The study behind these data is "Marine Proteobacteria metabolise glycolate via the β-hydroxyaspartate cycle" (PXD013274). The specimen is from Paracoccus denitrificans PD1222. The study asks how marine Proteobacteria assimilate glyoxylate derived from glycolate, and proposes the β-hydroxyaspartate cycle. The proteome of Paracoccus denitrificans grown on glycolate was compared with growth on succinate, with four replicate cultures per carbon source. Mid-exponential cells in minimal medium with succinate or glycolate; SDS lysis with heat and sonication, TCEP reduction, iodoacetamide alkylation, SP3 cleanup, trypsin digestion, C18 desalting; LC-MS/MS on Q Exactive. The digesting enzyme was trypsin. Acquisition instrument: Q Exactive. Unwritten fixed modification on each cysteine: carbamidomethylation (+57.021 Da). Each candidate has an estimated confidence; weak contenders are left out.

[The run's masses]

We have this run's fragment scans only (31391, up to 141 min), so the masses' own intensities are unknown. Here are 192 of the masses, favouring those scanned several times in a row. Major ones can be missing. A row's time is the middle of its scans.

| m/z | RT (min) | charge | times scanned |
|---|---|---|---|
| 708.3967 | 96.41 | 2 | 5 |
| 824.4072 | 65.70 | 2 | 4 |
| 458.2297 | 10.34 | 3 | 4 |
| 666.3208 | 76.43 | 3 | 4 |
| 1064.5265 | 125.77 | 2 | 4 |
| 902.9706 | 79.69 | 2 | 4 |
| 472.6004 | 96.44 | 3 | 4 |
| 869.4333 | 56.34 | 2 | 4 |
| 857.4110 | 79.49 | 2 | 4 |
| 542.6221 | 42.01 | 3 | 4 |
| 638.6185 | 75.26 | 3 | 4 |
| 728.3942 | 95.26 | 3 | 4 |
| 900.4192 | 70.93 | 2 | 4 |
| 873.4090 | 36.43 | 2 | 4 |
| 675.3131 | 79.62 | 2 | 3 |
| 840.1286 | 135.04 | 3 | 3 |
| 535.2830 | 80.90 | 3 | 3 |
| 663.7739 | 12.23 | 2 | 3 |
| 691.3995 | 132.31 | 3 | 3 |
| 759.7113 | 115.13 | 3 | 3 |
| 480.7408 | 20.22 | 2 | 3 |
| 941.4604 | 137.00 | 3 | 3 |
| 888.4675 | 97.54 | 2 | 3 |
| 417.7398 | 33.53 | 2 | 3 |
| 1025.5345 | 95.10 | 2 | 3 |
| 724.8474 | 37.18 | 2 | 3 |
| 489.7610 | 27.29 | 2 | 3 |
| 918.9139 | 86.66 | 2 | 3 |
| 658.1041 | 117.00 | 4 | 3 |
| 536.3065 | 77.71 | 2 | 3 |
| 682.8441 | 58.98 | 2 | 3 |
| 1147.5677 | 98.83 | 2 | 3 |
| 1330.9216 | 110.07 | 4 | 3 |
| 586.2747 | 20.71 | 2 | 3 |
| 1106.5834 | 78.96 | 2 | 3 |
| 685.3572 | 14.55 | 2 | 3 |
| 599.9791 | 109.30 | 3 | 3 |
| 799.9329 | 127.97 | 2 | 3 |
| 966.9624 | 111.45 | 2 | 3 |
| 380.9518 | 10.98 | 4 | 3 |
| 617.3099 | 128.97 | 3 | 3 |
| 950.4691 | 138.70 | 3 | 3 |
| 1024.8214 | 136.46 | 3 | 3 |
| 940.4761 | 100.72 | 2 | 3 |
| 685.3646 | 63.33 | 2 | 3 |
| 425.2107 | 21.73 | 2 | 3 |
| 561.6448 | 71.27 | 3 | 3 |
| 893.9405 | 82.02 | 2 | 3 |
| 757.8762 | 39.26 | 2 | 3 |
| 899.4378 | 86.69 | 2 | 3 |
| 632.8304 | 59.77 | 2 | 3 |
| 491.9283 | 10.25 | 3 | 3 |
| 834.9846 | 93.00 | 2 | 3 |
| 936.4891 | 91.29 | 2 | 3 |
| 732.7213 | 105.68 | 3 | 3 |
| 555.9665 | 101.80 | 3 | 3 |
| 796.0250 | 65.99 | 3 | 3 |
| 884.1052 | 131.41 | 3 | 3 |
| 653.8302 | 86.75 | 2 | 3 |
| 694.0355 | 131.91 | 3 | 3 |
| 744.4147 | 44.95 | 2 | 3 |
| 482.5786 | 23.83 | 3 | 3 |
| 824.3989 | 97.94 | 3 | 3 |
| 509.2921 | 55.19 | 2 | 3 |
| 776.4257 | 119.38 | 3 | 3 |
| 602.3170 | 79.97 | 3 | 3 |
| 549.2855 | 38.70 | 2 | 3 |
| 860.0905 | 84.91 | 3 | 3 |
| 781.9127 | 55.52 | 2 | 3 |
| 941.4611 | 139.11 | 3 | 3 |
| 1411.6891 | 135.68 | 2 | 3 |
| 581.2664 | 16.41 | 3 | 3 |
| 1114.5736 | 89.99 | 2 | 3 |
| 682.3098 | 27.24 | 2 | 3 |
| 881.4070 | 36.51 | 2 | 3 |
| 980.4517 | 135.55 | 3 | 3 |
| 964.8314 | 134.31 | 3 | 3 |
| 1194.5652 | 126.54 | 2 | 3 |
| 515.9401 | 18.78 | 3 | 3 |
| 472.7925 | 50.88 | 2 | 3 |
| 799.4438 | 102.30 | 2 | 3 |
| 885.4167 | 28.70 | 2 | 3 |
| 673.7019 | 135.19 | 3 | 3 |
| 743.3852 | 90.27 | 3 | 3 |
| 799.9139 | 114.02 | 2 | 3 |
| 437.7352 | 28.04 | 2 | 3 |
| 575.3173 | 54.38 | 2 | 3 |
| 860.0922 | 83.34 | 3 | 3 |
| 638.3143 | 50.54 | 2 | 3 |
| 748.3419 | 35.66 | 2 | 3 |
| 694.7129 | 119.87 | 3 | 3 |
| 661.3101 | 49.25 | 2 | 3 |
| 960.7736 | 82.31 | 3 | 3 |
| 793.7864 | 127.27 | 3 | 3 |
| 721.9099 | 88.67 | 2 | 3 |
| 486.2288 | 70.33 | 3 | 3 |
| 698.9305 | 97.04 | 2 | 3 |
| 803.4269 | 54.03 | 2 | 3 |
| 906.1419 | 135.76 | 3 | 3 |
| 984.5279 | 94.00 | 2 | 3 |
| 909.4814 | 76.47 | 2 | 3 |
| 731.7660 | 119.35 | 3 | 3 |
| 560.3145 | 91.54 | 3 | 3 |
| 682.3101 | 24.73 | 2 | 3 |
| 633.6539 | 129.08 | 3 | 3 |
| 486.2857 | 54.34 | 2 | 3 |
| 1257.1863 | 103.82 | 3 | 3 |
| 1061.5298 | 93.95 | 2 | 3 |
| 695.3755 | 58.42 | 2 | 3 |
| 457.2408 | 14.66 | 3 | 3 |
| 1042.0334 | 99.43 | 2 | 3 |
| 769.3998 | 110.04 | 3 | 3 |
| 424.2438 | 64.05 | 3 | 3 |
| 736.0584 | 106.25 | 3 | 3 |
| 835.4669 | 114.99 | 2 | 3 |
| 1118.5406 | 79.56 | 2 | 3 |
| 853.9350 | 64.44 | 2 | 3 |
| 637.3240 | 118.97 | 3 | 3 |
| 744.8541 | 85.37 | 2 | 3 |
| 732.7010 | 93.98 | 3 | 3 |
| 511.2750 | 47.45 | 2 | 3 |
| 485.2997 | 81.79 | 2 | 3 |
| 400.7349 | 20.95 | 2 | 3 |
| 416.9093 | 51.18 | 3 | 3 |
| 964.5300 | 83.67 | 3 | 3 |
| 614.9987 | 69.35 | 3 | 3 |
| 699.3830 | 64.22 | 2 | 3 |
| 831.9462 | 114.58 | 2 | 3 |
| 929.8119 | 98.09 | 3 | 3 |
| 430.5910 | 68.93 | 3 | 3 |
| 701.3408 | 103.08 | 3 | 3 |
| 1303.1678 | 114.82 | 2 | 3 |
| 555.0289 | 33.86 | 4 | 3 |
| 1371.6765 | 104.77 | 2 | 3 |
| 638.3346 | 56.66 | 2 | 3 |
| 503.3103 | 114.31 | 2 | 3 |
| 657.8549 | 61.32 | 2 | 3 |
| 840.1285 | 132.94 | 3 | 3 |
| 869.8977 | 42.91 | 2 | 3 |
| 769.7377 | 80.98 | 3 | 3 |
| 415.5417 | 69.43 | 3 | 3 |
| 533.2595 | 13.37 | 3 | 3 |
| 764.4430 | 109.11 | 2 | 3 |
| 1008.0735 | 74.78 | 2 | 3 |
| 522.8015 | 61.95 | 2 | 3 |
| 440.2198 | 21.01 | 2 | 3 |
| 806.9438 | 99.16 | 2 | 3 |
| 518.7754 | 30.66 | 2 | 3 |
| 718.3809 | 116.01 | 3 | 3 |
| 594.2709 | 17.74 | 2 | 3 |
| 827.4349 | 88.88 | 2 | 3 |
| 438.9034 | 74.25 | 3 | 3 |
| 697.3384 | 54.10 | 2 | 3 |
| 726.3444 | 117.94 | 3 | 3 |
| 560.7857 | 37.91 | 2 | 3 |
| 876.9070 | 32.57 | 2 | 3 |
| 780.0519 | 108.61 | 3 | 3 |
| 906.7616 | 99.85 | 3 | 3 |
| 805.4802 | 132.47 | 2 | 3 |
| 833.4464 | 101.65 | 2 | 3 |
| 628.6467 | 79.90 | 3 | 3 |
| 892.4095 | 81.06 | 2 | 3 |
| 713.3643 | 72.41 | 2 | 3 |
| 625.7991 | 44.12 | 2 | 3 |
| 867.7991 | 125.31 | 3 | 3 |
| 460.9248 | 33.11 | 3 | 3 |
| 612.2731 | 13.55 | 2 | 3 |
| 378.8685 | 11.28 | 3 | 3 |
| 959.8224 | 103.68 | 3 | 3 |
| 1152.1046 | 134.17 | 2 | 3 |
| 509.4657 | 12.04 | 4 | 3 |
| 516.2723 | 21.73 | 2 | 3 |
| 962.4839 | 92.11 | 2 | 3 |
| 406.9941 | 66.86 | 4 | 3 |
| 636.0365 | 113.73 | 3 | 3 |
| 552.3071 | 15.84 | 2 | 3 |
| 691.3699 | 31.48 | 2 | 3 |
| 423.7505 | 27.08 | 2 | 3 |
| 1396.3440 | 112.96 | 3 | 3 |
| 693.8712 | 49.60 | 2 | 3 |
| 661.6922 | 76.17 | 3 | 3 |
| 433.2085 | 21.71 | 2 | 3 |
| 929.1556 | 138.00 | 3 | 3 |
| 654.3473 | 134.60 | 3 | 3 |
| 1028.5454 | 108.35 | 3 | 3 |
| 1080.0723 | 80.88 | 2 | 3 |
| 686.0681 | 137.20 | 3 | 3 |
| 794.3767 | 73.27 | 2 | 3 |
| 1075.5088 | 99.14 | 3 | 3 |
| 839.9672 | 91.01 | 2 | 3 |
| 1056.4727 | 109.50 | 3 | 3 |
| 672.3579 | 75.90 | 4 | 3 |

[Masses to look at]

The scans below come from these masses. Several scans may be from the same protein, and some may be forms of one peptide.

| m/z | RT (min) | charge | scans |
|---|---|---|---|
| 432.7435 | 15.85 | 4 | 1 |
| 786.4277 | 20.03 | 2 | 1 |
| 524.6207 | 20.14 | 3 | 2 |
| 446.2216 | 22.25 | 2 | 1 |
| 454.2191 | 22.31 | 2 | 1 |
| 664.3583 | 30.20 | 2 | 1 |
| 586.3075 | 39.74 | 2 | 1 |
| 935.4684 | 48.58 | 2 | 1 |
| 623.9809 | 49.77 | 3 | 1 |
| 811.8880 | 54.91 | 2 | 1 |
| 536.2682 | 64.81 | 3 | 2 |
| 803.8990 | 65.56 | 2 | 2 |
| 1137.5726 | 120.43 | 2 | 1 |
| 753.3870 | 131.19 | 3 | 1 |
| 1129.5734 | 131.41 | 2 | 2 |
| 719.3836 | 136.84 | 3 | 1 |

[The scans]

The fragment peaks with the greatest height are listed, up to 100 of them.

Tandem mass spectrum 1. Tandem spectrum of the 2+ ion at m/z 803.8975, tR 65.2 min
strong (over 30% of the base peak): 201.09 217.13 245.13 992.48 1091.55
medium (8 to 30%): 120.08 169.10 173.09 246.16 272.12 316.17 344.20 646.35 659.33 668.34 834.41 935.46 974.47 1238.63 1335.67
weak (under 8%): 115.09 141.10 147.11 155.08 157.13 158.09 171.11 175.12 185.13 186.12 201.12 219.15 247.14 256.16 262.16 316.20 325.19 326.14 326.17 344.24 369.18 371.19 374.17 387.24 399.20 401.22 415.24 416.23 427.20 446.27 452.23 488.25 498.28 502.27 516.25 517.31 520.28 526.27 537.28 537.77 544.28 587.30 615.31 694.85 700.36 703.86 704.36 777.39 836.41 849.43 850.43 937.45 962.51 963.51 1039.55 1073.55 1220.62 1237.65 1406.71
Peak labels: 175.12 y1, 246.16 y2, 446.27 y4, 517.31 y5, 646.35 y6, 777.39 y7, 834.41 y8, 935.46 y9, 992.48 y10, 1091.55 y11, 1238.63 y12, 1335.67 y13, 668.34 y13^2, 1406.71 y14, 703.86 y14^2, 201.09 b2, 272.12 b3, 369.18 b4, 516.25 b5, 615.31 b6, 158.09 y1-NH3, 974.47 y10-H2O, 1073.55 y11-H2O, 537.28 y11-H2O^2, 1220.62 y12-H2O, 659.33 y13-H2O^2, 694.85 y14-H2O^2, 173.09 a2, 488.25 a5, 141.10 internal AP-CO, 169.10 internal AP, 171.11 internal VA, 201.12 internal TV, 217.13 internal PF-CO, 219.15 internal FV-CO, 245.13 internal PF, 247.14 internal FV, 316.17 internal APF, 344.20 internal PFV, 401.22 internal PFVG, 415.24 internal APFV, 502.27 internal PFVGT, 120.08 Imm-F, 704.36 y14^2 isotope
Best candidate: AEAPFVGTGMEATVAR
Est. probability: 99%
Source protein: DNA-directed RNA polymerase subunit beta (rpoB, A1B015)

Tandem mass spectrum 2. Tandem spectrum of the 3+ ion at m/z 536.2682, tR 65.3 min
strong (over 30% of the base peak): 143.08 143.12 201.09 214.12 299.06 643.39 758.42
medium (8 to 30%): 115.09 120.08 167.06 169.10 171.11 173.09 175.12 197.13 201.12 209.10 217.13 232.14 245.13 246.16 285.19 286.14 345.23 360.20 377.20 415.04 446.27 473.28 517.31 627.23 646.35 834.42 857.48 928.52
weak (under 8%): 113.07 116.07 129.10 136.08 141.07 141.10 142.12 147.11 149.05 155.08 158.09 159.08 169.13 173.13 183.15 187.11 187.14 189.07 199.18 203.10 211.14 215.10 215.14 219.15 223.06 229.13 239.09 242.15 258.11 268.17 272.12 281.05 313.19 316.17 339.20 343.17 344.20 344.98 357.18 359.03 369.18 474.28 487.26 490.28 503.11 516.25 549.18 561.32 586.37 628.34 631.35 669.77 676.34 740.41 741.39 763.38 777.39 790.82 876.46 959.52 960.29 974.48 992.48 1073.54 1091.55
The same neutral mass as scan 1, at another charge and at about the same time. Recurring here: scan 1's y2, y4, y5, y6, y7, y8, y10 and y11.
Peak labels: 175.12 y1, 246.16 y2, 345.23 y3, 446.27 y4, 517.31 y5, 646.35 y6, 777.39 y7, 834.42 y8, 992.48 y10, 1091.55 y11, 201.09 b2, 272.12 b3, 369.18 b4, 516.25 b5, 158.09 y1-NH3, 229.13 y2-NH3, 628.34 y6-H2O, 974.48 y10-H2O, 1073.54 y11-H2O, 173.09 a2, 316.17 internal APF, 344.20 internal PFV, 120.08 Imm-F
Best candidate: AEAPFVGTGMEATVAR
Est. probability: 99%
Source protein: DNA-directed RNA polymerase subunit beta (rpoB, A1B015)

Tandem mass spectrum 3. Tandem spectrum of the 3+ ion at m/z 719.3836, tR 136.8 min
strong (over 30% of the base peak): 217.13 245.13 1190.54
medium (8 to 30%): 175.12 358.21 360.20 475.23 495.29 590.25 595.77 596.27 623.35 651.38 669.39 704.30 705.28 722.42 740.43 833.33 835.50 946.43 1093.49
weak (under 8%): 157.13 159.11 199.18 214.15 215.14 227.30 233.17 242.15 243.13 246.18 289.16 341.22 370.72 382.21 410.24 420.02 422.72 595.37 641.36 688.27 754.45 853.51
Peak labels: 175.12 y1, 289.16 y2, 360.20 y3, 475.23 y4, 590.25 y5, 704.30 y6, 833.33 y7, 946.43 y8, 1093.49 y9, 1190.54 y10, 595.77 y10^2, 242.15 b2, 341.22 b3, 669.39 b7, 740.43 b8, 853.51 b9, 410.24 b4-H2O, 651.38 b7-H2O, 722.42 b8-H2O, 835.50 b9-H2O, 214.15 a2, 215.14 internal LE-CO, 217.13 internal PF-CO, 243.13 internal LE, 245.13 internal PF, 358.21 internal IPF, 596.27 y10^2 isotope
Best candidate: QLVSVAAALIPFLENDDANR
Est. probability: 99%
Source protein: DNA-directed RNA polymerase subunit beta (rpoB, A1B015)

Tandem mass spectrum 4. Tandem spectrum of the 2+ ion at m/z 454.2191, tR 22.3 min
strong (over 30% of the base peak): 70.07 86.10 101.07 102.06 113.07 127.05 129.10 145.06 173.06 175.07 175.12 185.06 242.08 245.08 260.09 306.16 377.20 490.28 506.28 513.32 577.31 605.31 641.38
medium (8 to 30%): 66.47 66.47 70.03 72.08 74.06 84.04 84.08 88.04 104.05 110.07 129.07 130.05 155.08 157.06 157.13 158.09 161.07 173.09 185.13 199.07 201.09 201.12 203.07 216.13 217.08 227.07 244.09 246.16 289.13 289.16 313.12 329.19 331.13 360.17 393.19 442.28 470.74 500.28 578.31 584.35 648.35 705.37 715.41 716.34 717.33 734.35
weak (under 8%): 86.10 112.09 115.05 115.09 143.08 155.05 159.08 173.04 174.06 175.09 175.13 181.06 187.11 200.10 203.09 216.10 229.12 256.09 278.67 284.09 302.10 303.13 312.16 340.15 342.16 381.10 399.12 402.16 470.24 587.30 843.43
Peak labels: 175.12 y1, 246.16 y2, 393.19 y3, 506.28 y4, 577.31 y5, 289.16 y5^2, 648.35 y6, 705.37 y7, 203.07 b2, 260.09 b3, 331.13 b4, 402.16 b5, 158.09 y1-NH3, 329.19 y3-CH4SO, 442.28 y4-CH4SO, 513.32 y5-CH4SO, 584.35 y6-CH4SO, 641.38 y7-CH4SO, 185.06 b2-H2O, 242.08 b3-H2O, 313.12 b4-H2O, 88.04 a1, 175.07 a2, 303.13 a4, 200.10 internal GAA, 216.10 internal SGA, 86.10 Imm-L/I, 104.05 Imm-M, 112.09 Imm-R-NH3
Best candidate: DSGAAIM(+15.99)AR
Est. probability: 99%
Source protein: DNA-directed RNA polymerase subunit beta (rpoB, A1B015)

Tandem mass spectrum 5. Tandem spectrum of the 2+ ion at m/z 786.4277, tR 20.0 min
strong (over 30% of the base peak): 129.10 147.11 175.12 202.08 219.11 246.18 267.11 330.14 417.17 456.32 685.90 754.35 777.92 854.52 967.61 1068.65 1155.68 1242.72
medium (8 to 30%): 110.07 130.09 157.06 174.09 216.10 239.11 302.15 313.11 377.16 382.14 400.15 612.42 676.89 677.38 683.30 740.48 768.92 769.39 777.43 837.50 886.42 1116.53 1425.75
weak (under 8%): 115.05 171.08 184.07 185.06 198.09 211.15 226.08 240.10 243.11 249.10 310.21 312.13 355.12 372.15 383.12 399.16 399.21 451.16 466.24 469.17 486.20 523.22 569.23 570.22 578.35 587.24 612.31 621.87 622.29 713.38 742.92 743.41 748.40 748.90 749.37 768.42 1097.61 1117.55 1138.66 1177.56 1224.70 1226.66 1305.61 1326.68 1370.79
Peak labels: 147.11 y1, 246.18 y2, 456.32 y4, 612.42 y5, 740.48 y6, 854.52 y7, 967.61 y8, 1068.65 y9, 1155.68 y10, 578.35 y10^2, 1242.72 y11, 621.87 y11^2, 1370.79 y12, 685.90 y12^2, 742.92 y13^2, 202.08 b2, 330.14 b3, 417.17 b4, 1116.53 b10, 1326.68 b12, 1425.75 b13, 713.38 b13^2, 129.10 y1-H2O, 130.09 y1-NH3, 837.50 y7-NH3, 1138.66 y10-NH3, 1224.70 y11-H2O, 676.89 y12-H2O^2, 677.38 y12-NH3^2, 184.07 b2-H2O, 185.06 b2-NH3, 312.13 b3-H2O, 313.11 b3-NH3, 399.16 b4-H2O, 400.15 b4-NH3, 486.20 b5-H2O, 587.24 b6-H2O, 174.09 a2, 302.15 a3, 777.43 precursor-H2O^2, 777.92 precursor-NH3^2, 198.09 internal QS-H2O, 211.15 internal PL, 216.10 internal QS, 243.11 internal NQ, 310.21 internal PLV, 399.21 internal NQR, 743.41 y13^2 isotope
Best candidate: SNQSSTINQRPLVK
Est. probability: 99%
Source protein: DNA-directed RNA polymerase subunit beta (rpoB, A1B015)

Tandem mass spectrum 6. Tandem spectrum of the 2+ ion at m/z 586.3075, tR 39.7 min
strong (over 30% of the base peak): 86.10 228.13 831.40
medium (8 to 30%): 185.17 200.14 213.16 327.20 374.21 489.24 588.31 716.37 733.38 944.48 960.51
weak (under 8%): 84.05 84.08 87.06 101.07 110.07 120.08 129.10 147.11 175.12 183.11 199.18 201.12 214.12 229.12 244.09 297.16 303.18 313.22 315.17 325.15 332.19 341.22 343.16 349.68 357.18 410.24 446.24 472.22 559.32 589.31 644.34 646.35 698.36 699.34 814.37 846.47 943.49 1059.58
Peak labels: 175.12 y1, 303.18 y2, 374.21 y3, 489.24 y4, 588.31 y5, 716.37 y6, 831.40 y7, 944.48 y8, 228.13 b3, 341.22 b4, 472.22 y4-NH3, 698.36 y6-H2O, 699.34 y6-NH3, 349.68 y6-H2O^2, 814.37 y7-NH3, 87.06 a2, 200.14 a3, 313.22 a4, 201.12 internal ID-CO, 229.12 internal ID, 244.09 internal DQ, 343.16 internal DQV, 357.18 internal IDQ, 84.05 Imm-Q-NH3, 86.10 Imm-L/I, 101.07 Imm-Q
Best candidate: GGIIDQVDAQR
Est. probability: 99%
Source protein: DNA-directed RNA polymerase subunit beta (rpoB, A1B015)
Likely co-fragmented peptide: IVNISSINGQK, charge 2, m/z 586.84; its peaks: 147.11 y1, 213.16 b2, 327.20 b3, 332.19 y3, 446.24 y4, 559.32 y5, 646.35 y6, 733.38 y7, 846.47 y8, 960.51 y9, 1059.58 y10

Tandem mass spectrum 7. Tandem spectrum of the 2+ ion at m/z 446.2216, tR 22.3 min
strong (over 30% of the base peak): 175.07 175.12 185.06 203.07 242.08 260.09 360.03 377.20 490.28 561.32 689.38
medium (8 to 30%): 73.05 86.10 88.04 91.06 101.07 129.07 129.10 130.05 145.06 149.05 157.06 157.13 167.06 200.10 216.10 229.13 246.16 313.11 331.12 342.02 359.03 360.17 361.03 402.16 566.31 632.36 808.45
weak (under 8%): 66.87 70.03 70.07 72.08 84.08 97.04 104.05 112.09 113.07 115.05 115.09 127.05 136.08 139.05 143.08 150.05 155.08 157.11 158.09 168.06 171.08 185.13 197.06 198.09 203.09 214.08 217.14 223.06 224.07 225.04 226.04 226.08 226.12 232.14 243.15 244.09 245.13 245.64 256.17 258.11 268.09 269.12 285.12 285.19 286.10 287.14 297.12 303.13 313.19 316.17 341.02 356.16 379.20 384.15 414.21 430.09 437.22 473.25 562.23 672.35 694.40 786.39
Relative to scan 4, the neutral mass is about 16.00 Da lighter. Shared peaks include scan 4's b2, b3, b4, b5, y1 and y2. Shifted by that mass: that scan's y3 to 377.20, y4 to 490.28, y5 to 561.32, y6 to 632.36, y7 to 689.38.
Peak labels: 175.12 y1, 246.16 y2, 377.20 y3, 490.28 y4, 245.64 y4^2, 561.32 y5, 632.36 y6, 689.38 y7, 203.07 b2, 260.09 b3, 331.12 b4, 402.16 b5, 157.11 y1-H2O, 158.09 y1-NH3, 229.13 y2-NH3, 360.17 y3-NH3, 473.25 y4-NH3, 672.35 y7-NH3, 185.06 b2-H2O, 242.08 b3-H2O, 313.11 b4-H2O, 384.15 b5-H2O, 88.04 a1, 175.07 a2, 303.13 a4, 437.22 precursor-H2O^2, 101.07 internal GA-CO, 115.09 internal AA-CO, 127.05 internal SG-H2O, 129.07 internal GA, 143.08 internal AA, 145.06 internal SG, 157.13 internal AI-CO, 185.13 internal AI, 198.09 internal SGA-H2O, 200.10 internal GAA, 203.09 internal MA, 216.10 internal SGA, 217.14 internal IM-CO, 245.13 internal IM, 256.17 internal AAI, 287.14 internal SGAA, 313.19 internal GAAI, 316.17 internal AIM, 86.10 Imm-L/I, 104.05 Imm-M, 112.09 Imm-R-NH3
Best candidate: DSGAAIMAR
Est. probability: 99%
Source protein: DNA-directed RNA polymerase subunit beta (rpoB, A1B015)

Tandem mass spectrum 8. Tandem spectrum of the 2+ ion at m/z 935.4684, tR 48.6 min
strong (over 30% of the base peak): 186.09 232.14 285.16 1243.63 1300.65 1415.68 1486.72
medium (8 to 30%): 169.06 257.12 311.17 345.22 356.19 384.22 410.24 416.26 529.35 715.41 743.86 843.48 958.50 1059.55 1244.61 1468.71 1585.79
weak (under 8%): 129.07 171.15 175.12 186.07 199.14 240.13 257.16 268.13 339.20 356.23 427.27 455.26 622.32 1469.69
Peak labels: 175.12 y1, 232.14 y2, 345.22 y3, 416.26 y4, 529.35 y5, 715.41 y7, 843.48 y8, 958.50 y9, 1059.55 y10, 1243.63 y12, 622.32 y12^2, 1300.65 y13, 1415.68 y14, 1486.72 y15, 743.86 y15^2, 1585.79 y16, 186.09 b2, 285.16 b3, 384.22 b4, 455.26 b5, 1468.71 y15-H2O, 1469.69 y15-NH3, 169.06 b2-NH3, 268.13 b3-NH3, 257.16 a3, 356.23 a4, 427.27 a5, 171.15 internal VV-CO, 199.14 internal VV
Best candidate: GQVVADGPSTDQGELAIGR
Est. probability: 99%
Source protein: DNA-directed RNA polymerase subunit beta (rpoB, A1B015)

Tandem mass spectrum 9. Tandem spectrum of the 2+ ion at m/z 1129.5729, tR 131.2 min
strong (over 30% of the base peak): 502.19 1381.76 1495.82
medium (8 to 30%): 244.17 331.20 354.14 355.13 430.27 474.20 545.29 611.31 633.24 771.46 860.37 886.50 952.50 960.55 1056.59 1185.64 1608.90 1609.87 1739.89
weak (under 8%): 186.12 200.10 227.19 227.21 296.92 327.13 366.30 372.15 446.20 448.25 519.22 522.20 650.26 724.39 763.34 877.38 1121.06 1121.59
Peak labels: 244.17 y2, 331.20 y3, 430.27 y4, 545.29 y5, 771.46 y7, 886.50 y8, 1056.59 y10, 1185.64 y11, 1381.76 y13, 1495.82 y14, 1608.90 y15, 200.10 b2, 372.15 b4, 519.22 b5, 650.26 b6, 763.34 b7, 877.38 b8, 354.14 b4-H2O, 355.13 b4-NH3, 502.19 b5-NH3, 633.24 b6-NH3, 860.37 b8-NH3, 1121.06 precursor-NH3^2
Best candidate: QAGDFMLNPVEAVDLIDVSPK
Est. probability: 99%
Source protein: DNA-directed RNA polymerase subunit beta (rpoB, A1B015)

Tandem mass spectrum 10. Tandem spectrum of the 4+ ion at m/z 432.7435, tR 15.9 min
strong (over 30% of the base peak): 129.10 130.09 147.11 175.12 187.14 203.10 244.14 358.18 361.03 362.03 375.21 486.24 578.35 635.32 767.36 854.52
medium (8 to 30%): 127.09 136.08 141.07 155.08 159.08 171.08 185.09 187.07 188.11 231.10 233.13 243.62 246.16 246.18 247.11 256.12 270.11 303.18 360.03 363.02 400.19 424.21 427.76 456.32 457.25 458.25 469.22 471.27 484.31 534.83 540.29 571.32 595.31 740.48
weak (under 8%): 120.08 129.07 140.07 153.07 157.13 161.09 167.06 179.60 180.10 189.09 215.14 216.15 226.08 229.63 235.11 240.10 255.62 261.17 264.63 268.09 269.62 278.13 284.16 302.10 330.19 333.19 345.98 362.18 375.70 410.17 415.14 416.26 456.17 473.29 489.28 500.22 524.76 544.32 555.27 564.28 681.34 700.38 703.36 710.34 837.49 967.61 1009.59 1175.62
Relative to scan 5, this peptide measures about 156.10 Da heavier. Shared peaks include scan 5's y1, y2, y4, y6, y7, y8 and y10^2. Shifted by that mass: scan 5's b2 to 358.18 (b3 here), b3 to 486.24 (b4 here).
Peak labels: 147.11 y1, 246.18 y2, 456.32 y4, 740.48 y6, 854.52 y7, 427.76 y7^2, 967.61 y8, 484.31 y8^2, 534.83 y9^2, 578.35 y10^2, 244.14 b2, 358.18 b3, 179.60 b3^2, 486.24 b4, 243.62 b4^2, 129.10 y1-H2O, 130.09 y1-NH3, 837.49 y7-NH3, 469.22 b4-NH3, 235.11 b4-NH3^2, 555.27 b5-H2O, 278.13 b5-H2O^2, 216.15 a2, 330.19 a3, 458.25 a4
Best candidate: RSNQSSTINQRPLVK
Est. probability: 99%
Source protein: DNA-directed RNA polymerase subunit beta (rpoB, A1B015)

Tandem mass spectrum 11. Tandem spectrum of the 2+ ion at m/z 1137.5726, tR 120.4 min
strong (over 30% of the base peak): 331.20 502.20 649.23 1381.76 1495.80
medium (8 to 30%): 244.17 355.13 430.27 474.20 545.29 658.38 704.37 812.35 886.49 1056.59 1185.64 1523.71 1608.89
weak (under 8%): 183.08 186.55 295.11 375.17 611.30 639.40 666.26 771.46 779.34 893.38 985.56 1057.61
Compared with scan 9, this peptide measures about 16.00 Da heavier. Shared peaks include scan 9's y5, y7, y8, y10, y11, y13, y14 and y15. Shifted by that mass: scan 9's b6 to 666.26, b7 to 779.34, b8 to 893.38.
Peak labels: 244.17 y2, 331.20 y3, 430.27 y4, 545.29 y5, 658.38 y6, 771.46 y7, 886.49 y8, 985.56 y9, 1056.59 y10, 1185.64 y11, 1381.76 y13, 1495.80 y14, 1608.89 y15, 666.26 b6, 779.34 b7, 893.38 b8, 183.08 b2-NH3, 355.13 b4-NH3, 502.20 b5-NH3, 649.23 b6-NH3, 295.11 internal FM(+15.99), 375.17 internal M(+15.99)LN, 611.30 internal PVEAVD
Best candidate: QAGDFM(+15.99)LNPVEAVDLIDVSPK
Est. probability: 99%
Source protein: DNA-directed RNA polymerase subunit beta (rpoB, A1B015)

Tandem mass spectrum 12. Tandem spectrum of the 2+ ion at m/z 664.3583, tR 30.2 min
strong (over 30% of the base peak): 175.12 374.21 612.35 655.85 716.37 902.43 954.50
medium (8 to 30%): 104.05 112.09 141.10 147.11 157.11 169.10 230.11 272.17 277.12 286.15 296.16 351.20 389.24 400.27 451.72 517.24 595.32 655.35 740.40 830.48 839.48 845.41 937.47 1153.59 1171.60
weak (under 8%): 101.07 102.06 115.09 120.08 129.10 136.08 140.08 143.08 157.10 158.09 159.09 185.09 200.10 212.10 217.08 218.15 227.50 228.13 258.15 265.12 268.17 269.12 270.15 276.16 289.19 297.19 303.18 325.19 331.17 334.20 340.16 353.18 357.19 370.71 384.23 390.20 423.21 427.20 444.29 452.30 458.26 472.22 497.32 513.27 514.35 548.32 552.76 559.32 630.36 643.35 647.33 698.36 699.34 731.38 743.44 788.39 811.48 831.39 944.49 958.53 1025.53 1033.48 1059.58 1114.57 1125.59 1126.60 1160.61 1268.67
Against scan 6, the neutral mass is about 156.10 Da heavier. Shared peaks include that scan's y1, y2, y3, y6, y7 and y8. Moved by the same mass: that scan's b3 to 384.23 (b4 here), b4 to 497.32 (b5 here).
Peak labels: 175.12 y1, 303.18 y2, 374.21 y3, 716.37 y6, 831.39 y7, 944.49 y8, 1171.60 y11, 384.23 b4, 497.32 b5, 612.35 b6, 740.40 b7, 370.71 b7^2, 839.48 b8, 954.50 b9, 1025.53 b10, 513.27 b10^2, 1153.59 b11, 157.11 y1-H2O, 158.09 y1-NH3, 286.15 y2-NH3, 357.19 y3-NH3, 472.22 y4-NH3, 698.36 y6-H2O, 699.34 y6-NH3, 595.32 b6-NH3, 937.47 b9-NH3, 811.48 a8, 655.35 precursor-H2O^2, 655.85 precursor-NH3^2, 200.10 internal AQ, 228.13 internal QV, 101.07 Imm-Q, 112.09 Imm-R-NH3
Best candidate: RGGIIDQVDAQR
Est. probability: 99%
Source protein: DNA-directed RNA polymerase subunit beta (rpoB, A1B015)

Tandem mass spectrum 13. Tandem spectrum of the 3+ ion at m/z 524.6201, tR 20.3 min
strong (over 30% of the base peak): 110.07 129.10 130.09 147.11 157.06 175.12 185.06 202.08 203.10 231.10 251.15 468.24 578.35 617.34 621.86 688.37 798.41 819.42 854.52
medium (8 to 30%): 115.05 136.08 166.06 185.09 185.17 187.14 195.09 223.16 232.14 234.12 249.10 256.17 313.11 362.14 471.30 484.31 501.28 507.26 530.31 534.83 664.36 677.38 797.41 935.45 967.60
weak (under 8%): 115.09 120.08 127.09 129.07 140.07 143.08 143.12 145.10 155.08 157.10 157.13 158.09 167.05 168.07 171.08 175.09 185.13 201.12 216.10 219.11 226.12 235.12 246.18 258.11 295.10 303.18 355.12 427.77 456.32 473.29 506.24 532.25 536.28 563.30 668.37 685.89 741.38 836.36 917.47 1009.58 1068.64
Same neutral mass as scan 5, at another charge and at about the same time. Shared peaks include that scan's y1, y2, y4, y7, y8, y10^2, y11^2 and y12^2.
Peak labels: 147.11 y1, 246.18 y2, 456.32 y4, 854.52 y7, 427.77 y7^2, 967.60 y8, 484.31 y8^2, 534.83 y9^2, 578.35 y10^2, 621.86 y11^2, 685.89 y12^2, 202.08 b2, 129.10 y1-H2O, 130.09 y1-NH3, 677.38 y12-NH3^2, 185.06 b2-NH3, 313.11 b3-NH3
Best candidate: SNQSSTINQRPLVK
Est. probability: 99%
Source protein: DNA-directed RNA polymerase subunit beta (rpoB, A1B015)

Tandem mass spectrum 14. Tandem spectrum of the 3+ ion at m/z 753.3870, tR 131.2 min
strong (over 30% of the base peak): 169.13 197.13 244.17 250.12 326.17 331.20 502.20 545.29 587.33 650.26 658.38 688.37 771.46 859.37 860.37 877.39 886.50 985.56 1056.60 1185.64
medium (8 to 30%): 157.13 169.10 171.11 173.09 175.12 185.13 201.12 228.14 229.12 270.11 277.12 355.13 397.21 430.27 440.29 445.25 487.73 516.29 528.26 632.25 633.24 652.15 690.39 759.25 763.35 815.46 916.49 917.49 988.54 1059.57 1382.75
Same neutral mass as scan 9, at another charge and at about the same time. Shared peaks include scan 9's y2, y3, y4, y5, y7, y8, y10 and y11.
Peak labels: 244.17 y2, 331.20 y3, 430.27 y4, 545.29 y5, 658.38 y6, 771.46 y7, 886.50 y8, 985.56 y9, 1056.60 y10, 1185.64 y11, 650.26 b6, 763.35 b7, 877.39 b8, 528.26 y5-NH3, 355.13 b4-NH3, 502.20 b5-NH3, 632.25 b6-H2O, 633.24 b6-NH3, 859.37 b8-H2O, 860.37 b8-NH3, 169.13 internal PV-CO, 171.11 internal AV, 197.13 internal PV, 201.12 internal VE-CO, 228.14 internal LN, 229.12 internal VE, 326.17 internal PVE, 397.21 internal PVEA
Best candidate: QAGDFMLNPVEAVDLIDVSPK
Est. probability: 99%
Source protein: DNA-directed RNA polymerase subunit beta (rpoB, A1B015)

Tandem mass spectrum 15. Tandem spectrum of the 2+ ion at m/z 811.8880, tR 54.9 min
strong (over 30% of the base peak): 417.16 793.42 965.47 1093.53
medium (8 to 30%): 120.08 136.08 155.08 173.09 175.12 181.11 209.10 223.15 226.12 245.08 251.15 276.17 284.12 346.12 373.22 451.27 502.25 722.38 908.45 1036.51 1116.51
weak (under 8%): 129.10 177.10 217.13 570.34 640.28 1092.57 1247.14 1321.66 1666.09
Peak labels: 175.12 y1, 451.27 y3, 722.38 y6, 793.42 y7, 908.45 y8, 965.47 y9, 1036.51 y10, 1093.53 y11, 1321.66 y13, 173.09 b2, 417.16 b4, 155.08 b2-H2O, 284.12 b3-H2O, 245.08 internal ED, 346.12 internal TED, 136.08 Imm-Y
Best candidate: ATEDLGAGDAGVDIYR
Est. probability: 99%
Source protein: DNA-directed RNA polymerase subunit beta (rpoB, A1B015)

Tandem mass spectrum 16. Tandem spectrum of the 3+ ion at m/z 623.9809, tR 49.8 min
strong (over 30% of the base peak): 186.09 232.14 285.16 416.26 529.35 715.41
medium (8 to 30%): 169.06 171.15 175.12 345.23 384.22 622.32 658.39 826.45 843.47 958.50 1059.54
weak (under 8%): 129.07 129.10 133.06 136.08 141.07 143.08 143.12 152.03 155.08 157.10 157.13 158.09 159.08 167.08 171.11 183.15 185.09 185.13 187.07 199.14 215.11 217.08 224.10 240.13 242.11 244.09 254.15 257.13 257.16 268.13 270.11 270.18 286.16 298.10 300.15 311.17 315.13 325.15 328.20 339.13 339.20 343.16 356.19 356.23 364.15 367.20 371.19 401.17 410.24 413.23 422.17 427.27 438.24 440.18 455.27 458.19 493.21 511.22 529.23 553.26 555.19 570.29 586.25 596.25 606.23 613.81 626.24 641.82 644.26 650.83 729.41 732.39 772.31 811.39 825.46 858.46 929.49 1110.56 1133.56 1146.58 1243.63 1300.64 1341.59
The same neutral mass as scan 8, in a different charge state. Recurring here: that scan's y5, y7, y8, y9, y10, y12, y12^2 and y13.
Peak labels: 175.12 y1, 232.14 y2, 345.23 y3, 416.26 y4, 529.35 y5, 658.39 y6, 715.41 y7, 843.47 y8, 958.50 y9, 1059.54 y10, 1146.58 y11, 1243.63 y12, 622.32 y12^2, 1300.64 y13, 650.83 y13^2, 186.09 b2, 285.16 b3, 384.22 b4, 455.27 b5, 570.29 b6, 811.39 b9, 1341.59 b14, 215.11 y2-NH3, 328.20 y3-NH3, 825.46 y8-H2O, 826.45 y8-NH3, 413.23 y8-H2O^2, 613.81 y12-NH3^2, 641.82 y13-H2O^2, 169.06 b2-NH3, 268.13 b3-NH3, 367.20 b4-NH3, 438.24 b5-NH3, 553.26 b6-NH3, 158.09 a2, 257.16 a3, 356.23 a4, 427.27 a5, 143.12 internal VA-CO, 155.08 internal GP, 157.10 internal PS-CO, 157.13 internal LA-CO, 159.08 internal AD-CO, 167.08 internal PS-H2O, 171.11 internal VA, 171.15 internal VV-CO, 185.09 internal PS, 185.13 internal LA, 187.07 internal AD, 199.14 internal VV, 217.08 internal TD, 224.10 internal GPS-H2O, 242.11 internal GPS, 244.09 internal DQ, 270.11 internal DGP, 270.18 internal VVA, 300.15 internal GEL, 315.13 internal QGE, 343.16 internal VADG, 371.19 internal GELA, 401.17 internal PSTD, 529.23 internal PSTDQ, 586.25 internal PSTDQG
Best candidate: GQVVADGPSTDQGELAIGR
Est. probability: 99%
Source protein: DNA-directed RNA polymerase subunit beta (rpoB, A1B015)

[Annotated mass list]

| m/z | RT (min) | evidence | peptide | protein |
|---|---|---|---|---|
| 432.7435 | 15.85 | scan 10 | RSNQSSTINQRPLVK | rpoB |
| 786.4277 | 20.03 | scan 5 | SNQSSTINQRPLVK | rpoB |
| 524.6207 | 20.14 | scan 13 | SNQSSTINQRPLVK | rpoB |
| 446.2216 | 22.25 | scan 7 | DSGAAIMAR | rpoB |
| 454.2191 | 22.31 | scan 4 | DSGAAIM(+15.99)AR | rpoB |
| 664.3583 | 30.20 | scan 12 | RGGIIDQVDAQR | rpoB |
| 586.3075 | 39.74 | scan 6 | GGIIDQVDAQR | rpoB |
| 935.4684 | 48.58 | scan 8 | GQVVADGPSTDQGELAIGR | rpoB |
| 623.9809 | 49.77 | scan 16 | GQVVADGPSTDQGELAIGR | rpoB |
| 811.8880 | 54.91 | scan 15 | ATEDLGAGDAGVDIYR | rpoB |
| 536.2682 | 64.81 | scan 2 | AEAPFVGTGMEATVAR | rpoB |
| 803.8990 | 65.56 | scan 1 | AEAPFVGTGMEATVAR | rpoB |
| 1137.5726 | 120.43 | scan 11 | QAGDFM(+15.99)LNPVEAVDLIDVSPK | rpoB |
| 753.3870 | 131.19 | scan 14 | QAGDFMLNPVEAVDLIDVSPK | rpoB |
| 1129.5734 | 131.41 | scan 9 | QAGDFMLNPVEAVDLIDVSPK | rpoB |
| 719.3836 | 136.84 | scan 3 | QLVSVAAALIPFLENDDANR | rpoB |

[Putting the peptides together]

- Scans 1, 2, 3, 4, 5, 6, 7, 8, 9, 10, 11, 12, 13, 14, 15 and 16: 10 peptides of DNA-directed RNA polymerase subunit beta (rpoB, A1B015). These scans cover residues 662-702, 719-755, 760-775, 781-795 and 803-821 of its 1382 residues.